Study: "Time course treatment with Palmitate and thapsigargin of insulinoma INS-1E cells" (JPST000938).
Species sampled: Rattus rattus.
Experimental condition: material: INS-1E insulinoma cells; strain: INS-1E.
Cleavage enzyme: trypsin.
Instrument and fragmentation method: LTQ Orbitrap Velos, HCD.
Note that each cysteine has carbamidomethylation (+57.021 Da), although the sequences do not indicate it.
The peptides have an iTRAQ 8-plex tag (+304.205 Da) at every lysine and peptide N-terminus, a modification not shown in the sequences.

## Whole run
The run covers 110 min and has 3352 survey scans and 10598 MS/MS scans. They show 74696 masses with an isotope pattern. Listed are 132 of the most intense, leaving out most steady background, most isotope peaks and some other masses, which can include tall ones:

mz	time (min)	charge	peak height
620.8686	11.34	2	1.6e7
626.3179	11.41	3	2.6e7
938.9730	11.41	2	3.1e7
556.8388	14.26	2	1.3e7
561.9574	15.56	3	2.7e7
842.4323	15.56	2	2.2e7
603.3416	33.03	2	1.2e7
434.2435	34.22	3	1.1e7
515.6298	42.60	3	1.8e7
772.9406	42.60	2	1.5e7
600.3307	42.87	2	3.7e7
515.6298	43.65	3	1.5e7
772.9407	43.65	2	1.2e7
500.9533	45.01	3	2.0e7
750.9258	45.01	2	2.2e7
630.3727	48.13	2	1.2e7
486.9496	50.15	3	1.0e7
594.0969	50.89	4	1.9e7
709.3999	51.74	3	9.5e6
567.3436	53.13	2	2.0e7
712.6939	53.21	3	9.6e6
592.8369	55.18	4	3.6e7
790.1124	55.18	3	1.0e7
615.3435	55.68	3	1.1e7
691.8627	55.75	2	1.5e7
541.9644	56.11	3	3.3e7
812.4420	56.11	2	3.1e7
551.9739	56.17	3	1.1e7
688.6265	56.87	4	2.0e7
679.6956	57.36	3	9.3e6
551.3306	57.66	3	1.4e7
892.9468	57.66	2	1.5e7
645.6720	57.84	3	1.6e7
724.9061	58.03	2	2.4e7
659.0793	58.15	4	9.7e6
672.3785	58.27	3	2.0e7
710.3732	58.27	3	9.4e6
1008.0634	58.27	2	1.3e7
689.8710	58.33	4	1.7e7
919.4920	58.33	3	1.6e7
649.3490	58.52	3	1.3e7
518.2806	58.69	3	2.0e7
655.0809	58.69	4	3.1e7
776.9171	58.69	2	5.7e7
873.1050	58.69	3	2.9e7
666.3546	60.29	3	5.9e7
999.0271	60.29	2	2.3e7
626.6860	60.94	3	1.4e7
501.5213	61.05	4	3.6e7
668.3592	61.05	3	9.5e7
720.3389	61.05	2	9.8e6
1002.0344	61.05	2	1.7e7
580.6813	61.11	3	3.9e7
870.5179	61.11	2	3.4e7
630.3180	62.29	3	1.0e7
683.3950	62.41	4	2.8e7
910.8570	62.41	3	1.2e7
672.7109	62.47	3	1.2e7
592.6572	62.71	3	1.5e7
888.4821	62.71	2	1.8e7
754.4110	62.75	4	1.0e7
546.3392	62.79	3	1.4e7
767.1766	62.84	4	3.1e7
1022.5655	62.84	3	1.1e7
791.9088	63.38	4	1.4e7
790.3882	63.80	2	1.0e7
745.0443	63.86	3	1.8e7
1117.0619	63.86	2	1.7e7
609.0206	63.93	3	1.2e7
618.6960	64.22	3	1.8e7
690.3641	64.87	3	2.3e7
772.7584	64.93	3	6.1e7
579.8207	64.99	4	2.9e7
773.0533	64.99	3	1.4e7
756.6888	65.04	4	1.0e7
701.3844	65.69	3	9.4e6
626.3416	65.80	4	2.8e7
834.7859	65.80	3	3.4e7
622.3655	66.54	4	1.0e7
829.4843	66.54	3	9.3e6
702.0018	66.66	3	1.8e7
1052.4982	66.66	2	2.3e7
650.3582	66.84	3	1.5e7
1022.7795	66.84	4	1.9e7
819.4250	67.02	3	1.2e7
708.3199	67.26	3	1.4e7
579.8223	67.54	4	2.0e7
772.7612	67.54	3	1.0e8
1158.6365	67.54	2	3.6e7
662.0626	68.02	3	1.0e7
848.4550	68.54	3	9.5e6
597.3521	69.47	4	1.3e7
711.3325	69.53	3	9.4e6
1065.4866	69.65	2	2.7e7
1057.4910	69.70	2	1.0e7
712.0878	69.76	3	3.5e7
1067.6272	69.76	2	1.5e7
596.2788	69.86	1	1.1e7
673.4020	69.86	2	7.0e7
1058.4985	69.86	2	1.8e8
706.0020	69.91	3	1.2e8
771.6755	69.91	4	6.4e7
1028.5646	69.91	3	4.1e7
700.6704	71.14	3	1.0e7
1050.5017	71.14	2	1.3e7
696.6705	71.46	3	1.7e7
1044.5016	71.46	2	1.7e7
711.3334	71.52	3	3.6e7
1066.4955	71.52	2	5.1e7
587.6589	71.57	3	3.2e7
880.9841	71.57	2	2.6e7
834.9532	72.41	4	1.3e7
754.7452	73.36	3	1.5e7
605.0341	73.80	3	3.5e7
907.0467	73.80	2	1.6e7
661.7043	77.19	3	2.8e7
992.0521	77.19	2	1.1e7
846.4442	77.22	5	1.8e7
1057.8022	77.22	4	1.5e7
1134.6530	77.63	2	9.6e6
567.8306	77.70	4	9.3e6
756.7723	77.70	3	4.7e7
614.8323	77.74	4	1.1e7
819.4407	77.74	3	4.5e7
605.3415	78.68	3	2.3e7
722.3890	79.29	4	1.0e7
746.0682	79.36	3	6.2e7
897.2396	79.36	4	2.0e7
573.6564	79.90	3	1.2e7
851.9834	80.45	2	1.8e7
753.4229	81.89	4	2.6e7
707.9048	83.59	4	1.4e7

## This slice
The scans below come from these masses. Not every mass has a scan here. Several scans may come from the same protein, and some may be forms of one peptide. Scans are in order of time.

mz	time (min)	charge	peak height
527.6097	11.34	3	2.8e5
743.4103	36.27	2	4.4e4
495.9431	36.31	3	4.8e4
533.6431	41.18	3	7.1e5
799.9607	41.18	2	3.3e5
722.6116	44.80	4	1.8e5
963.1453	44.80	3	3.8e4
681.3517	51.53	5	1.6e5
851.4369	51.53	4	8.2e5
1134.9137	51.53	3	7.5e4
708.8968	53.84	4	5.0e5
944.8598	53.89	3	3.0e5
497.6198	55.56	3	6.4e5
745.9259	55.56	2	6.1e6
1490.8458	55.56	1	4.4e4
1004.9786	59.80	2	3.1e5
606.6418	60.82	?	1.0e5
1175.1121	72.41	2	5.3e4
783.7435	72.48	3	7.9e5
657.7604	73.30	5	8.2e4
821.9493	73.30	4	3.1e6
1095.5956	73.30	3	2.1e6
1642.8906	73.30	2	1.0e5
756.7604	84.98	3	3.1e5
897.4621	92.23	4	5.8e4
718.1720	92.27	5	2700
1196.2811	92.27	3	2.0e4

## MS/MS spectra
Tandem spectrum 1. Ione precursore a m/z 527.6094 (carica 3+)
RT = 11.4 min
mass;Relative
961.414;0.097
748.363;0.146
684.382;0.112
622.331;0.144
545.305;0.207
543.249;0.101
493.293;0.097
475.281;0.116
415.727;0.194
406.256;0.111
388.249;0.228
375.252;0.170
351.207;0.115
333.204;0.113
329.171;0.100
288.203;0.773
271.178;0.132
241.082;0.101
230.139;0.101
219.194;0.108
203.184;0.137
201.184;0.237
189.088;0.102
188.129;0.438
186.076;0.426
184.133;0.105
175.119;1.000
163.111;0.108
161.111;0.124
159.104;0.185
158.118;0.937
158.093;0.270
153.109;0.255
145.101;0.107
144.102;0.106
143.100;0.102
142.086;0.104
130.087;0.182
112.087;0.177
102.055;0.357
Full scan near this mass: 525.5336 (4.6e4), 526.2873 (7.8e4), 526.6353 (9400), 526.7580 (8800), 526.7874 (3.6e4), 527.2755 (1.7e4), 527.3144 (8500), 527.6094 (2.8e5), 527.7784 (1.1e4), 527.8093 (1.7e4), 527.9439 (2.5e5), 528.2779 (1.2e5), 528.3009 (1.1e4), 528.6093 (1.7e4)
Putative IDs:
#1 TSEEERQELR (prob. 0.99)
Source protein: Phosphatase and actin regulator 2 (Phactr2, P62025, Rattus norvegicus)
Identified fragments: 102.06 is E immonium, 112.09 is R-NH3 immonium, 158.09 is y1-NH3, 175.12 is y1, 271.18 is y2-NH3, 288.20 is y2, 351.21 is y5^2, 406.26 is b1, 415.73 is y6^2, 475.28 is b2-H2O, 493.29 is b2, 543.25 is int(EERQ), 545.31 is y4, 622.33 is b3, 684.38 is y5-NH3

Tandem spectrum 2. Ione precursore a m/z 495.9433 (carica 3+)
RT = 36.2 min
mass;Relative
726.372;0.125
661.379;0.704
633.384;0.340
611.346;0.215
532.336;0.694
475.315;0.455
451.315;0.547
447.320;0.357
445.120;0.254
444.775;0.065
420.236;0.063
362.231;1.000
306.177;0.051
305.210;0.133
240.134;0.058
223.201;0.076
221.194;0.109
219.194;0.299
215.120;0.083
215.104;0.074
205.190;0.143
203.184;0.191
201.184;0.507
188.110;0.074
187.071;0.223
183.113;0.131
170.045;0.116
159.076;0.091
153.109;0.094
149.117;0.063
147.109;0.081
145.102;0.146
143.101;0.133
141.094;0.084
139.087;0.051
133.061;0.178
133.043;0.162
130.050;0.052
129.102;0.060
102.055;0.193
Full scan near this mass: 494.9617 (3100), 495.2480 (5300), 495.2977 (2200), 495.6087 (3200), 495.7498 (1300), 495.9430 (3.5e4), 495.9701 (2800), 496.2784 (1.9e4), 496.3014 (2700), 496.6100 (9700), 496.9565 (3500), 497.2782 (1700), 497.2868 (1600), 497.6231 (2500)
Putative IDs:
#1 GLGEVDCK (prob. 0.99)
Source protein: ARFGEF family member 3 (Arfgef3, A0A8I5ZMK5, Rattus norvegicus)
Identified fragments: 102.06 is E immonium, 133.04 is C(cam) immonium, 159.08 is int(GE-CO), 187.07 is int(GE), 215.10 is int(VD), 305.21 is tag ion, 306.18 is y2^2, 362.23 is b1, 447.32 is a2, 451.32 is y1, 475.32 is b2, 532.34 is b3, 611.35 is y2, 633.38 is a4, 661.38 is b4, 726.37 is y3

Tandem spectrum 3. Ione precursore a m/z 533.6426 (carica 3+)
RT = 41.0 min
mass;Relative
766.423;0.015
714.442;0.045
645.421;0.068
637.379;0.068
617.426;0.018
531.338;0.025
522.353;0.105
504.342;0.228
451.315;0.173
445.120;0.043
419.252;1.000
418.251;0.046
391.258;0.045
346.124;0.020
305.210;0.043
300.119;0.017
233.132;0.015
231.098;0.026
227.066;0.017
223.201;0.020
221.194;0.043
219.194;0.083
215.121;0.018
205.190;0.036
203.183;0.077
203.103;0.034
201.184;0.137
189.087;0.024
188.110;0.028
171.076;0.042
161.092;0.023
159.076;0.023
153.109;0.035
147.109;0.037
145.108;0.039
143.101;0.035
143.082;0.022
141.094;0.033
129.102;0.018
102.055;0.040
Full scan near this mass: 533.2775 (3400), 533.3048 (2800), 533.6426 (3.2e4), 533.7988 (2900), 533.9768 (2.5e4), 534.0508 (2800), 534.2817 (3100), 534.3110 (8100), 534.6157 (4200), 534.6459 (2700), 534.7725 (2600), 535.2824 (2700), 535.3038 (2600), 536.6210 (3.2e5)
Putative IDs:
#1 NIISTEDAK (prob. 0.99)
Source protein: Similar to human chromosome 9 open reading frame 78 (C3h9orf78, D3ZKZ0, Rattus norvegicus)
Identified fragments: 102.06 is E immonium, 161.09 is int(ST-CO), 171.08 is int(ST-H2O), 189.09 is int(ST), 203.10 is int(TE-CO), 231.10 is int(TE), 305.21 is tag ion, 346.12 is int(TED), 391.26 is a1, 419.25 is b1, 451.32 is y1, 504.34 is a2, 522.35 is y2, 617.43 is a3, 637.38 is y3, 645.42 is b3, 714.44 is b4-H2O, 766.42 is y4

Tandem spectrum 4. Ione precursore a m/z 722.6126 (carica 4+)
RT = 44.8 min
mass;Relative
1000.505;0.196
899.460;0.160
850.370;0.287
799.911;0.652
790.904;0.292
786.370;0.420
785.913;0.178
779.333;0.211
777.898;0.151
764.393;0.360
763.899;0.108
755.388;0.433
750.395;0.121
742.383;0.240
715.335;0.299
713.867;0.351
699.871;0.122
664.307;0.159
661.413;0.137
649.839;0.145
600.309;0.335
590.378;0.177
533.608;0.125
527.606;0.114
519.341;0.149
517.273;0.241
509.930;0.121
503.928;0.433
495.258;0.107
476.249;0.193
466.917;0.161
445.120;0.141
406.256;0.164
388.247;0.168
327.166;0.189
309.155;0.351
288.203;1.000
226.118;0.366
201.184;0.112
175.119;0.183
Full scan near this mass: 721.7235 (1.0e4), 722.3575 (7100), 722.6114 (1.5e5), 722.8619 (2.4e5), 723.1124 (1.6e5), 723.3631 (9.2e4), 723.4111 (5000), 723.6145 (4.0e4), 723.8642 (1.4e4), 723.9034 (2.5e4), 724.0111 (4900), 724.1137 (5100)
Putative IDs:
#1 TLAAHDRDNQTAPQTLADM[Oxidation]GGDLR (prob. 0.99)
Source protein: HECT and RLD domain containing E3 ubiquitin protein ligase family member 1 (Herc1, A0A0G2JTT6, Rattus norvegicus)
Identified fragments: 175.12 is y1, 226.12 is int(PQ), 288.20 is y2, 309.16 is int(PQT-H2O), 327.17 is int(PQT), 406.26 is b1, 476.25 is b10^3, 509.93 is b11^3, 517.27 is y5, 519.34 is b2, 533.61 is b12^3, 590.38 is b3, 600.31 is y6-CH4SO, 649.84 is b9^2, 661.41 is b4, 664.31 is y6, 713.87 is b10^2, 715.34 is y7-CH4SO, 755.39 is b11-H2O^2, 764.39 is b11^2, 779.33 is y7, 786.37 is y15-H2O^2, 790.90 is b12-H2O^2, 799.91 is b12^2, 850.37 is y8, 899.46 is y9-CH4SO, 1000.51 is y10-CH4SO

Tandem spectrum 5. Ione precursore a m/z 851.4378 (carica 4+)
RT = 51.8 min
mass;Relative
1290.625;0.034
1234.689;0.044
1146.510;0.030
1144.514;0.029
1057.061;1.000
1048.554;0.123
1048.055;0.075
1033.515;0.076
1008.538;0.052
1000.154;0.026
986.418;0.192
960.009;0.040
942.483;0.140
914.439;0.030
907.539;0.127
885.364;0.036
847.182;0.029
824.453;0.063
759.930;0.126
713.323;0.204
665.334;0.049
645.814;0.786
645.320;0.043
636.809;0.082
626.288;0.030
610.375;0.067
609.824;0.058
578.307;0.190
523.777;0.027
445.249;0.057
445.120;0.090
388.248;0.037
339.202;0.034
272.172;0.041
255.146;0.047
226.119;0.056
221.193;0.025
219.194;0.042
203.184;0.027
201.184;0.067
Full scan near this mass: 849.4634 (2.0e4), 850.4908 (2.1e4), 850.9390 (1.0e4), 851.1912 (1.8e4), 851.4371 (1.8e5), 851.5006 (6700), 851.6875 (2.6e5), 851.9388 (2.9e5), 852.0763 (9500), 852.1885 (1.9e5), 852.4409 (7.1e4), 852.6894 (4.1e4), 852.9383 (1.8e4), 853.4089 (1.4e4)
Putative IDs:
#1 TGDSPAGREDPPAAEEQRGAAQPSLPQLPR (prob. 0.90)
Source protein: Proline rich transmembrane protein 1B (Prrt1b, M0RCN8, Rattus norvegicus)
Identified fragments: 226.12 is int(QP), 255.15 is y2-NH3, 272.17 is y2, 339.20 is int(LPQ), 523.78 is b8^2, 578.31 is b3, 610.38 is y5, 626.29 is int(PAGRED), 636.81 is b10-H2O^2, 645.81 is b10^2, 665.33 is b4, 759.93 is y14^2, 824.45 is y15^2, 847.18 is precursor-NH3^4, 907.54 is y8, 942.48 is y27^3, 960.01 is y18^2, 1008.54 is y19^2, 1048.06 is y20-H2O^2, 1048.55 is y20-NH3^2, 1057.06 is y20^2, 1234.69 is y12, 1290.63 is b10

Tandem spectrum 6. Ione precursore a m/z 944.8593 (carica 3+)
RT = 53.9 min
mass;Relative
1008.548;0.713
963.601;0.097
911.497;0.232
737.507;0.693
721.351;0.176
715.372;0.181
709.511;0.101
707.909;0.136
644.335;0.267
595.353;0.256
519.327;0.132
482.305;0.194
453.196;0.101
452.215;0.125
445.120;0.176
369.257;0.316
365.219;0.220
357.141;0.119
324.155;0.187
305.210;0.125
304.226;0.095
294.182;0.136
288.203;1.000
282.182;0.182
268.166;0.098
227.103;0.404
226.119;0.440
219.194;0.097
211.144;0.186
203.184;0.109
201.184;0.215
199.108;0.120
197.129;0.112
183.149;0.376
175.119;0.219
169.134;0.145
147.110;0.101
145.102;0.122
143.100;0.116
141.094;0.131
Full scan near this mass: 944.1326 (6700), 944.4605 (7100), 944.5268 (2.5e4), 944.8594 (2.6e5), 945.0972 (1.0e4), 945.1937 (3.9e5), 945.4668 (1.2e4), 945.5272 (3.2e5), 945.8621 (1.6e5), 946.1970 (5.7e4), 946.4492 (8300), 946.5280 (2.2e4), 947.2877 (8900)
Putative IDs:
#1 KPEPEPQPIAEPPVAPSGDLR (prob. 0.99)
Source protein: TBC1 domain family, member 22a (Tbc1d22a, A0A8I5ZPV1, Rattus norvegicus)
Identified fragments: 169.13 is int(PV-CO), 175.12 is y1, 183.15 is int(PI-CO), 197.13 is int(PV), 199.11 is int(PE-CO), 211.14 is int(PI), 226.12 is int(PQ), 227.10 is int(PE), 268.17 is int(PVA), 282.18 is int(PIA), 288.20 is y2, 294.18 is int(PPV), 305.21 is tag ion, 324.16 is int(PEP), 357.14 is int(PSGD), 365.22 is int(PPVA), 369.26 is b1^2, 452.22 is int(PEPQ), 453.20 is int(PEPE), 482.31 is b3^2, 595.35 is b5^2, 644.34 is y6, 707.91 is b7^2, 709.51 is a1, 715.37 is y7, 737.51 is b1, 911.50 is y9, 963.60 is b3, 1008.55 is y10

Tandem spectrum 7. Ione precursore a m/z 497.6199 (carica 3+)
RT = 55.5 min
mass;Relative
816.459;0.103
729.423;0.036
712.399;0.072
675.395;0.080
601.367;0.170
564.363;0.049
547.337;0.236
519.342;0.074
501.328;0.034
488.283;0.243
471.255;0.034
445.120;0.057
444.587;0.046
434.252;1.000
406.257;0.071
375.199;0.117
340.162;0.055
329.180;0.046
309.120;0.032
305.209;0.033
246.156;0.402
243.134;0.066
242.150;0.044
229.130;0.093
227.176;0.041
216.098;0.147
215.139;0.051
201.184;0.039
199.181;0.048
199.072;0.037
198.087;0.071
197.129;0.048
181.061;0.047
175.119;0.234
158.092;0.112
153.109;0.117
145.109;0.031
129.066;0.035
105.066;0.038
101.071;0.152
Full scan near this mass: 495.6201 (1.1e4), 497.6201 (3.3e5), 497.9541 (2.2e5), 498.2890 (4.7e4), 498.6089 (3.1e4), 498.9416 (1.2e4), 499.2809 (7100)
Putative IDs:
#1 ELQSQILEAR (prob. 0.99)
Source protein: Dolichol-phosphate mannosyltransferase subunit 3 (Dpm3, D3ZIJ5, Rattus norvegicus)
Identified fragments: 101.07 is Q immonium, 158.09 is y1-NH3, 175.12 is y1, 198.09 is int(QS-H2O), 199.18 is int(IL-CO), 215.14 is int(LE-CO), 216.10 is int(QS), 227.18 is int(IL), 229.13 is y2-NH3, 242.15 is int(LQ), 243.13 is int(LE), 246.16 is y2, 305.21 is tag ion, 329.18 is int(LQS), 375.20 is y3, 406.26 is a1, 434.25 is b1, 471.26 is y4-NH3, 488.28 is y4, 519.34 is a2, 547.34 is b2, 601.37 is y5, 675.40 is b3, 712.40 is y6-NH3, 729.42 is y6, 816.46 is y7

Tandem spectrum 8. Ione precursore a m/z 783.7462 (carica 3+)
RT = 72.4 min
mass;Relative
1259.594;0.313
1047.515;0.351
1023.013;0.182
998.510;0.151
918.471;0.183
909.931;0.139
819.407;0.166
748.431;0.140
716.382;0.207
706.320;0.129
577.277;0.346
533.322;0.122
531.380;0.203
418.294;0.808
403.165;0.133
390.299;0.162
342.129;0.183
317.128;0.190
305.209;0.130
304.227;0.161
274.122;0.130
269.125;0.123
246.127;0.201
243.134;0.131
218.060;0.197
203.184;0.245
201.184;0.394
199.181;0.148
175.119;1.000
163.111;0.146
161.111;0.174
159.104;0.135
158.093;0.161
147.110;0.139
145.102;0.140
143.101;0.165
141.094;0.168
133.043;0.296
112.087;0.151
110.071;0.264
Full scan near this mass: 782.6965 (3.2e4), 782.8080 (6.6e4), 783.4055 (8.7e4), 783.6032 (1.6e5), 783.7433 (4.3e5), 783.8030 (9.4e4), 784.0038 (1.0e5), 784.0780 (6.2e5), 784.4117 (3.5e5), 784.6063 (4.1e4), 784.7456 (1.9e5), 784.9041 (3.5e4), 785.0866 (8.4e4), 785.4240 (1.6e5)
Putative IDs:
#1 LICGVSRPDEVLECIER (prob. 0.99)
Source protein: Queuine tRNA-ribosyltransferase accessory subunit 2 (Qtrt2, A0A1W2Q6P4, Rattus norvegicus)
Identified fragments: 112.09 is R-NH3 immonium, 133.04 is C(cam) immonium, 158.09 is y1-NH3, 175.12 is y1, 218.06 is int(CG), 243.13 is int(LE), 246.13 is int(IC-CO), 274.12 is int(IC), 305.21 is tag ion, 317.13 is int(CGV), 342.13 is int(PDE), 390.30 is a1, 403.17 is int(LEC), 418.29 is b1, 531.38 is b2, 577.28 is y4, 706.32 is y5, 716.38 is b10^2, 748.43 is b4, 819.41 is y6, 909.93 is y15^2, 918.47 is y7, 1047.52 is y8, 1259.59 is y10

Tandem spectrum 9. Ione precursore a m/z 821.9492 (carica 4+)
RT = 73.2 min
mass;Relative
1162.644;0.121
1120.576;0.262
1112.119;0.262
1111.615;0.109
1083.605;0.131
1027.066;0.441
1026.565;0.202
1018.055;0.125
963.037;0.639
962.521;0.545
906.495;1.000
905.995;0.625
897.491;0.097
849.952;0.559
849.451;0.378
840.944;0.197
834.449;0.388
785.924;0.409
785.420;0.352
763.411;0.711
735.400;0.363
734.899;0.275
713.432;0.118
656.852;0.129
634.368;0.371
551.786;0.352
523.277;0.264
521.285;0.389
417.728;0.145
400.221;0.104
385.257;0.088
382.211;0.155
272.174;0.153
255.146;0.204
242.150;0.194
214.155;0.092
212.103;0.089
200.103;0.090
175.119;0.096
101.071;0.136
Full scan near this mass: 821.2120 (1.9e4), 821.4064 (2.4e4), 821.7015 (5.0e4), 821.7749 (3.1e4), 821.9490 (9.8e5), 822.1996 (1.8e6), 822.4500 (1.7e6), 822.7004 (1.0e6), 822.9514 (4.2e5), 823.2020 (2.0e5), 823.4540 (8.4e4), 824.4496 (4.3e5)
Putative IDs:
#1 SELEAQTGLQILQTGVGQREESAAVLPR (prob. 0.99)
Source protein: Receptor-type tyrosine-protein phosphatase-like N (Ptprn, Q63259, Rattus norvegicus)
Identified fragments: 101.07 is Q immonium, 175.12 is y1, 200.10 is int(AQ), 214.16 is int(LQ-CO), 242.15 is int(LQ), 255.15 is y2-NH3, 272.17 is y2, 385.26 is y3, 400.22 is int(QTGL), 521.29 is b2, 634.37 is b3, 656.85 is y12^2, 713.43 is y7, 734.90 is y14^2, 735.40 is y14^2 13C, 763.41 is b4, 785.42 is y15^2, 785.92 is y15^2 13C, 834.45 is b5, 840.94 is y16-NH3^2, 849.45 is y16^2, 849.95 is y16^2 13C, 897.49 is y17-NH3^2, 906.00 is y17^2, 906.50 is y17^2 13C, 962.52 is b6, 1018.06 is y19-NH3^2, 1026.57 is y19^2, 1027.07 is y19^2 13C, 1111.62 is y21^2, 1112.12 is y21^2 13C, 1120.58 is b8

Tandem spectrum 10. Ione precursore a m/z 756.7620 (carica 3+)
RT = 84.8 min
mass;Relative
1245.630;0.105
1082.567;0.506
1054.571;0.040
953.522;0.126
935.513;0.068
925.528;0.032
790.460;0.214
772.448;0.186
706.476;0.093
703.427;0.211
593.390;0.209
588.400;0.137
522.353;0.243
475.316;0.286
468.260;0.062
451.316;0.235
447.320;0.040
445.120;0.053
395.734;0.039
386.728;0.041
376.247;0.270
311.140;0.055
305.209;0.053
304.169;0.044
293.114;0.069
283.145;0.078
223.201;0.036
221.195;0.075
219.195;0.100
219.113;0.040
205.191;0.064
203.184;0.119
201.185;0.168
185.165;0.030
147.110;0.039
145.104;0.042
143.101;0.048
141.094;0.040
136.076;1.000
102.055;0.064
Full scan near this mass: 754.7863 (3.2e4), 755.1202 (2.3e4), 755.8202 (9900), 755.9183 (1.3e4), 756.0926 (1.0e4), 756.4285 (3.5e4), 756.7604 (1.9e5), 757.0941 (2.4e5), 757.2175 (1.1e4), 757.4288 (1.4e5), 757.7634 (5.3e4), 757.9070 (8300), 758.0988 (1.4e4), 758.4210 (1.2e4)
Putative IDs:
#1 AVLDSYEYFAVLAAK (prob. 0.99)
Source protein: Small ribosomal subunit protein uS10m (Mrps10, Q7TQ82, Rattus norvegicus)
Identified fragments: 102.06 is E immonium, 136.08 is Y immonium, 219.11 is int(FA), 283.15 is int(YF-CO), 293.11 is int(YE), 305.21 is tag ion, 311.14 is int(YF), 376.25 is b1, 447.32 is a2, 451.32 is y1, 475.32 is b2, 522.35 is y2, 588.40 is b3, 593.39 is y3, 703.43 is b4, 706.48 is y4, 772.45 is b5-H2O, 790.46 is b5, 925.53 is a6, 935.51 is b6-H2O, 953.52 is b6, 1054.57 is a7, 1082.57 is b7, 1245.63 is b8

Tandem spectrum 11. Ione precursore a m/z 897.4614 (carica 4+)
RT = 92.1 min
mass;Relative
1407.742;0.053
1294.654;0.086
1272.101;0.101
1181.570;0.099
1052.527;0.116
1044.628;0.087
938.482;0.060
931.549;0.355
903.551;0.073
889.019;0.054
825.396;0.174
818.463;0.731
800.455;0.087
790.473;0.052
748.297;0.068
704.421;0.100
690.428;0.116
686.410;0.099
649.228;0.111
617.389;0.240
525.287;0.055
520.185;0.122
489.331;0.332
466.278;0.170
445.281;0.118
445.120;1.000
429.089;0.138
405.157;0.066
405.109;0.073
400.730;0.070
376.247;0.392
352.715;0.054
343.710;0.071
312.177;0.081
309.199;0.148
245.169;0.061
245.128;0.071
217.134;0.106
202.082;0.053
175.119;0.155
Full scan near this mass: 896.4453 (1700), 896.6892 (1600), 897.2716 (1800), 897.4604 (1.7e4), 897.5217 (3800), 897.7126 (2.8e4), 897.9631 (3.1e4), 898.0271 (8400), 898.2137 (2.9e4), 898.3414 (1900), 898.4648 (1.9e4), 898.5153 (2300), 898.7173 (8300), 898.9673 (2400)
Putative IDs:
#1 ALQSNILPFCDEVM[Oxidation]QLLLENLGNENVHR (prob. 0.99)
Source protein: Importin subunit beta-1 (Kpnb1, P52296, Rattus norvegicus)
Identified fragments: 175.12 is y1, 202.08 is int(SN), 217.13 is int(PF-CO), 245.13 is int(PF), 312.18 is y2, 376.25 is b1, 405.11 is int(CDE), 405.16 is int(PFC), 489.33 is b2, 520.19 is int(PFCD), 525.29 is y4, 617.39 is b3, 649.23 is int(PFCDE), 686.41 is b4-H2O, 704.42 is b4, 748.30 is int(PFCDEV), 790.47 is a5, 800.46 is b5-H2O, 818.46 is b5, 825.40 is y7, 903.55 is a6, 931.55 is b6, 938.48 is y8, 1044.63 is b7, 1052.53 is y9, 1181.57 is y10, 1272.10 is y21^2, 1294.65 is y11, 1407.74 is y12

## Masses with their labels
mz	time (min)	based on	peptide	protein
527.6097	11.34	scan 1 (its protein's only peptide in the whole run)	TSEEERQELR	Phactr2 (rests on one peptide)
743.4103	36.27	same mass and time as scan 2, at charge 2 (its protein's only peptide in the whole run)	GLGEVDCK	Arfgef3 (rests on one peptide)
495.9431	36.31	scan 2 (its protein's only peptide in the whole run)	GLGEVDCK	Arfgef3 (rests on one peptide)
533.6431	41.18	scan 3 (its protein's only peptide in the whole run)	NIISTEDAK	C3h9orf78 (rests on one peptide)
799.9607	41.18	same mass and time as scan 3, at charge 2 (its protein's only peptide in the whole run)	NIISTEDAK	C3h9orf78 (rests on one peptide)
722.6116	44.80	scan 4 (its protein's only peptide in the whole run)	TLAAHDRDNQTAPQTLADM[Oxidation]GGDLR	Herc1 (rests on one peptide)
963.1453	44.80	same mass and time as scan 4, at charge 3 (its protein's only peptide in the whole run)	TLAAHDRDNQTAPQTLADM[Oxidation]GGDLR	Herc1 (rests on one peptide)
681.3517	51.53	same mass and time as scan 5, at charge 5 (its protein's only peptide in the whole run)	TGDSPAGREDPPAAEEQRGAAQPSLPQLPR	Prrt1b (rests on one peptide)
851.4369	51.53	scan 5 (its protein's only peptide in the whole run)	TGDSPAGREDPPAAEEQRGAAQPSLPQLPR	Prrt1b (rests on one peptide)
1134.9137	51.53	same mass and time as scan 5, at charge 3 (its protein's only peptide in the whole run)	TGDSPAGREDPPAAEEQRGAAQPSLPQLPR	Prrt1b (rests on one peptide)
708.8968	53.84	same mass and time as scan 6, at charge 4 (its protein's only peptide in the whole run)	KPEPEPQPIAEPPVAPSGDLR	Tbc1d22a (rests on one peptide)
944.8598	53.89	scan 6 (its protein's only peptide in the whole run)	KPEPEPQPIAEPPVAPSGDLR	Tbc1d22a (rests on one peptide)
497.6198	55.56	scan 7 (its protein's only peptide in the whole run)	ELQSQILEAR	Dpm3 (rests on one peptide)
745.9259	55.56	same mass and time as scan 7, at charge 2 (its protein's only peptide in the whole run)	ELQSQILEAR	Dpm3 (rests on one peptide)
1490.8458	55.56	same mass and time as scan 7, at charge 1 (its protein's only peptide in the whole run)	ELQSQILEAR	Dpm3 (rests on one peptide)
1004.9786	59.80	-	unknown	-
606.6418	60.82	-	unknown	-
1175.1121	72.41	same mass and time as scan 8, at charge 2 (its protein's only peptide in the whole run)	LICGVSRPDEVLECIER	Qtrt2 (rests on one peptide)
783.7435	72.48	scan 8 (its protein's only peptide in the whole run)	LICGVSRPDEVLECIER	Qtrt2 (rests on one peptide)
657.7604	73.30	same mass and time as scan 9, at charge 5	SELEAQTGLQILQTGVGQREESAAVLPR	Ptprn
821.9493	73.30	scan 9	SELEAQTGLQILQTGVGQREESAAVLPR	Ptprn
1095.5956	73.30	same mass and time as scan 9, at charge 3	SELEAQTGLQILQTGVGQREESAAVLPR	Ptprn
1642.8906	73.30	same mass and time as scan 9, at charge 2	SELEAQTGLQILQTGVGQREESAAVLPR	Ptprn
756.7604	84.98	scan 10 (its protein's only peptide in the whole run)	AVLDSYEYFAVLAAK	Mrps10 (rests on one peptide)
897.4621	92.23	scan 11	ALQSNILPFCDEVM[Oxidation]QLLLENLGNENVHR	Kpnb1
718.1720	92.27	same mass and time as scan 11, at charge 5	ALQSNILPFCDEVM[Oxidation]QLLLENLGNENVHR	Kpnb1
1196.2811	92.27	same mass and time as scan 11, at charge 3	ALQSNILPFCDEVM[Oxidation]QLLLENLGNENVHR	Kpnb1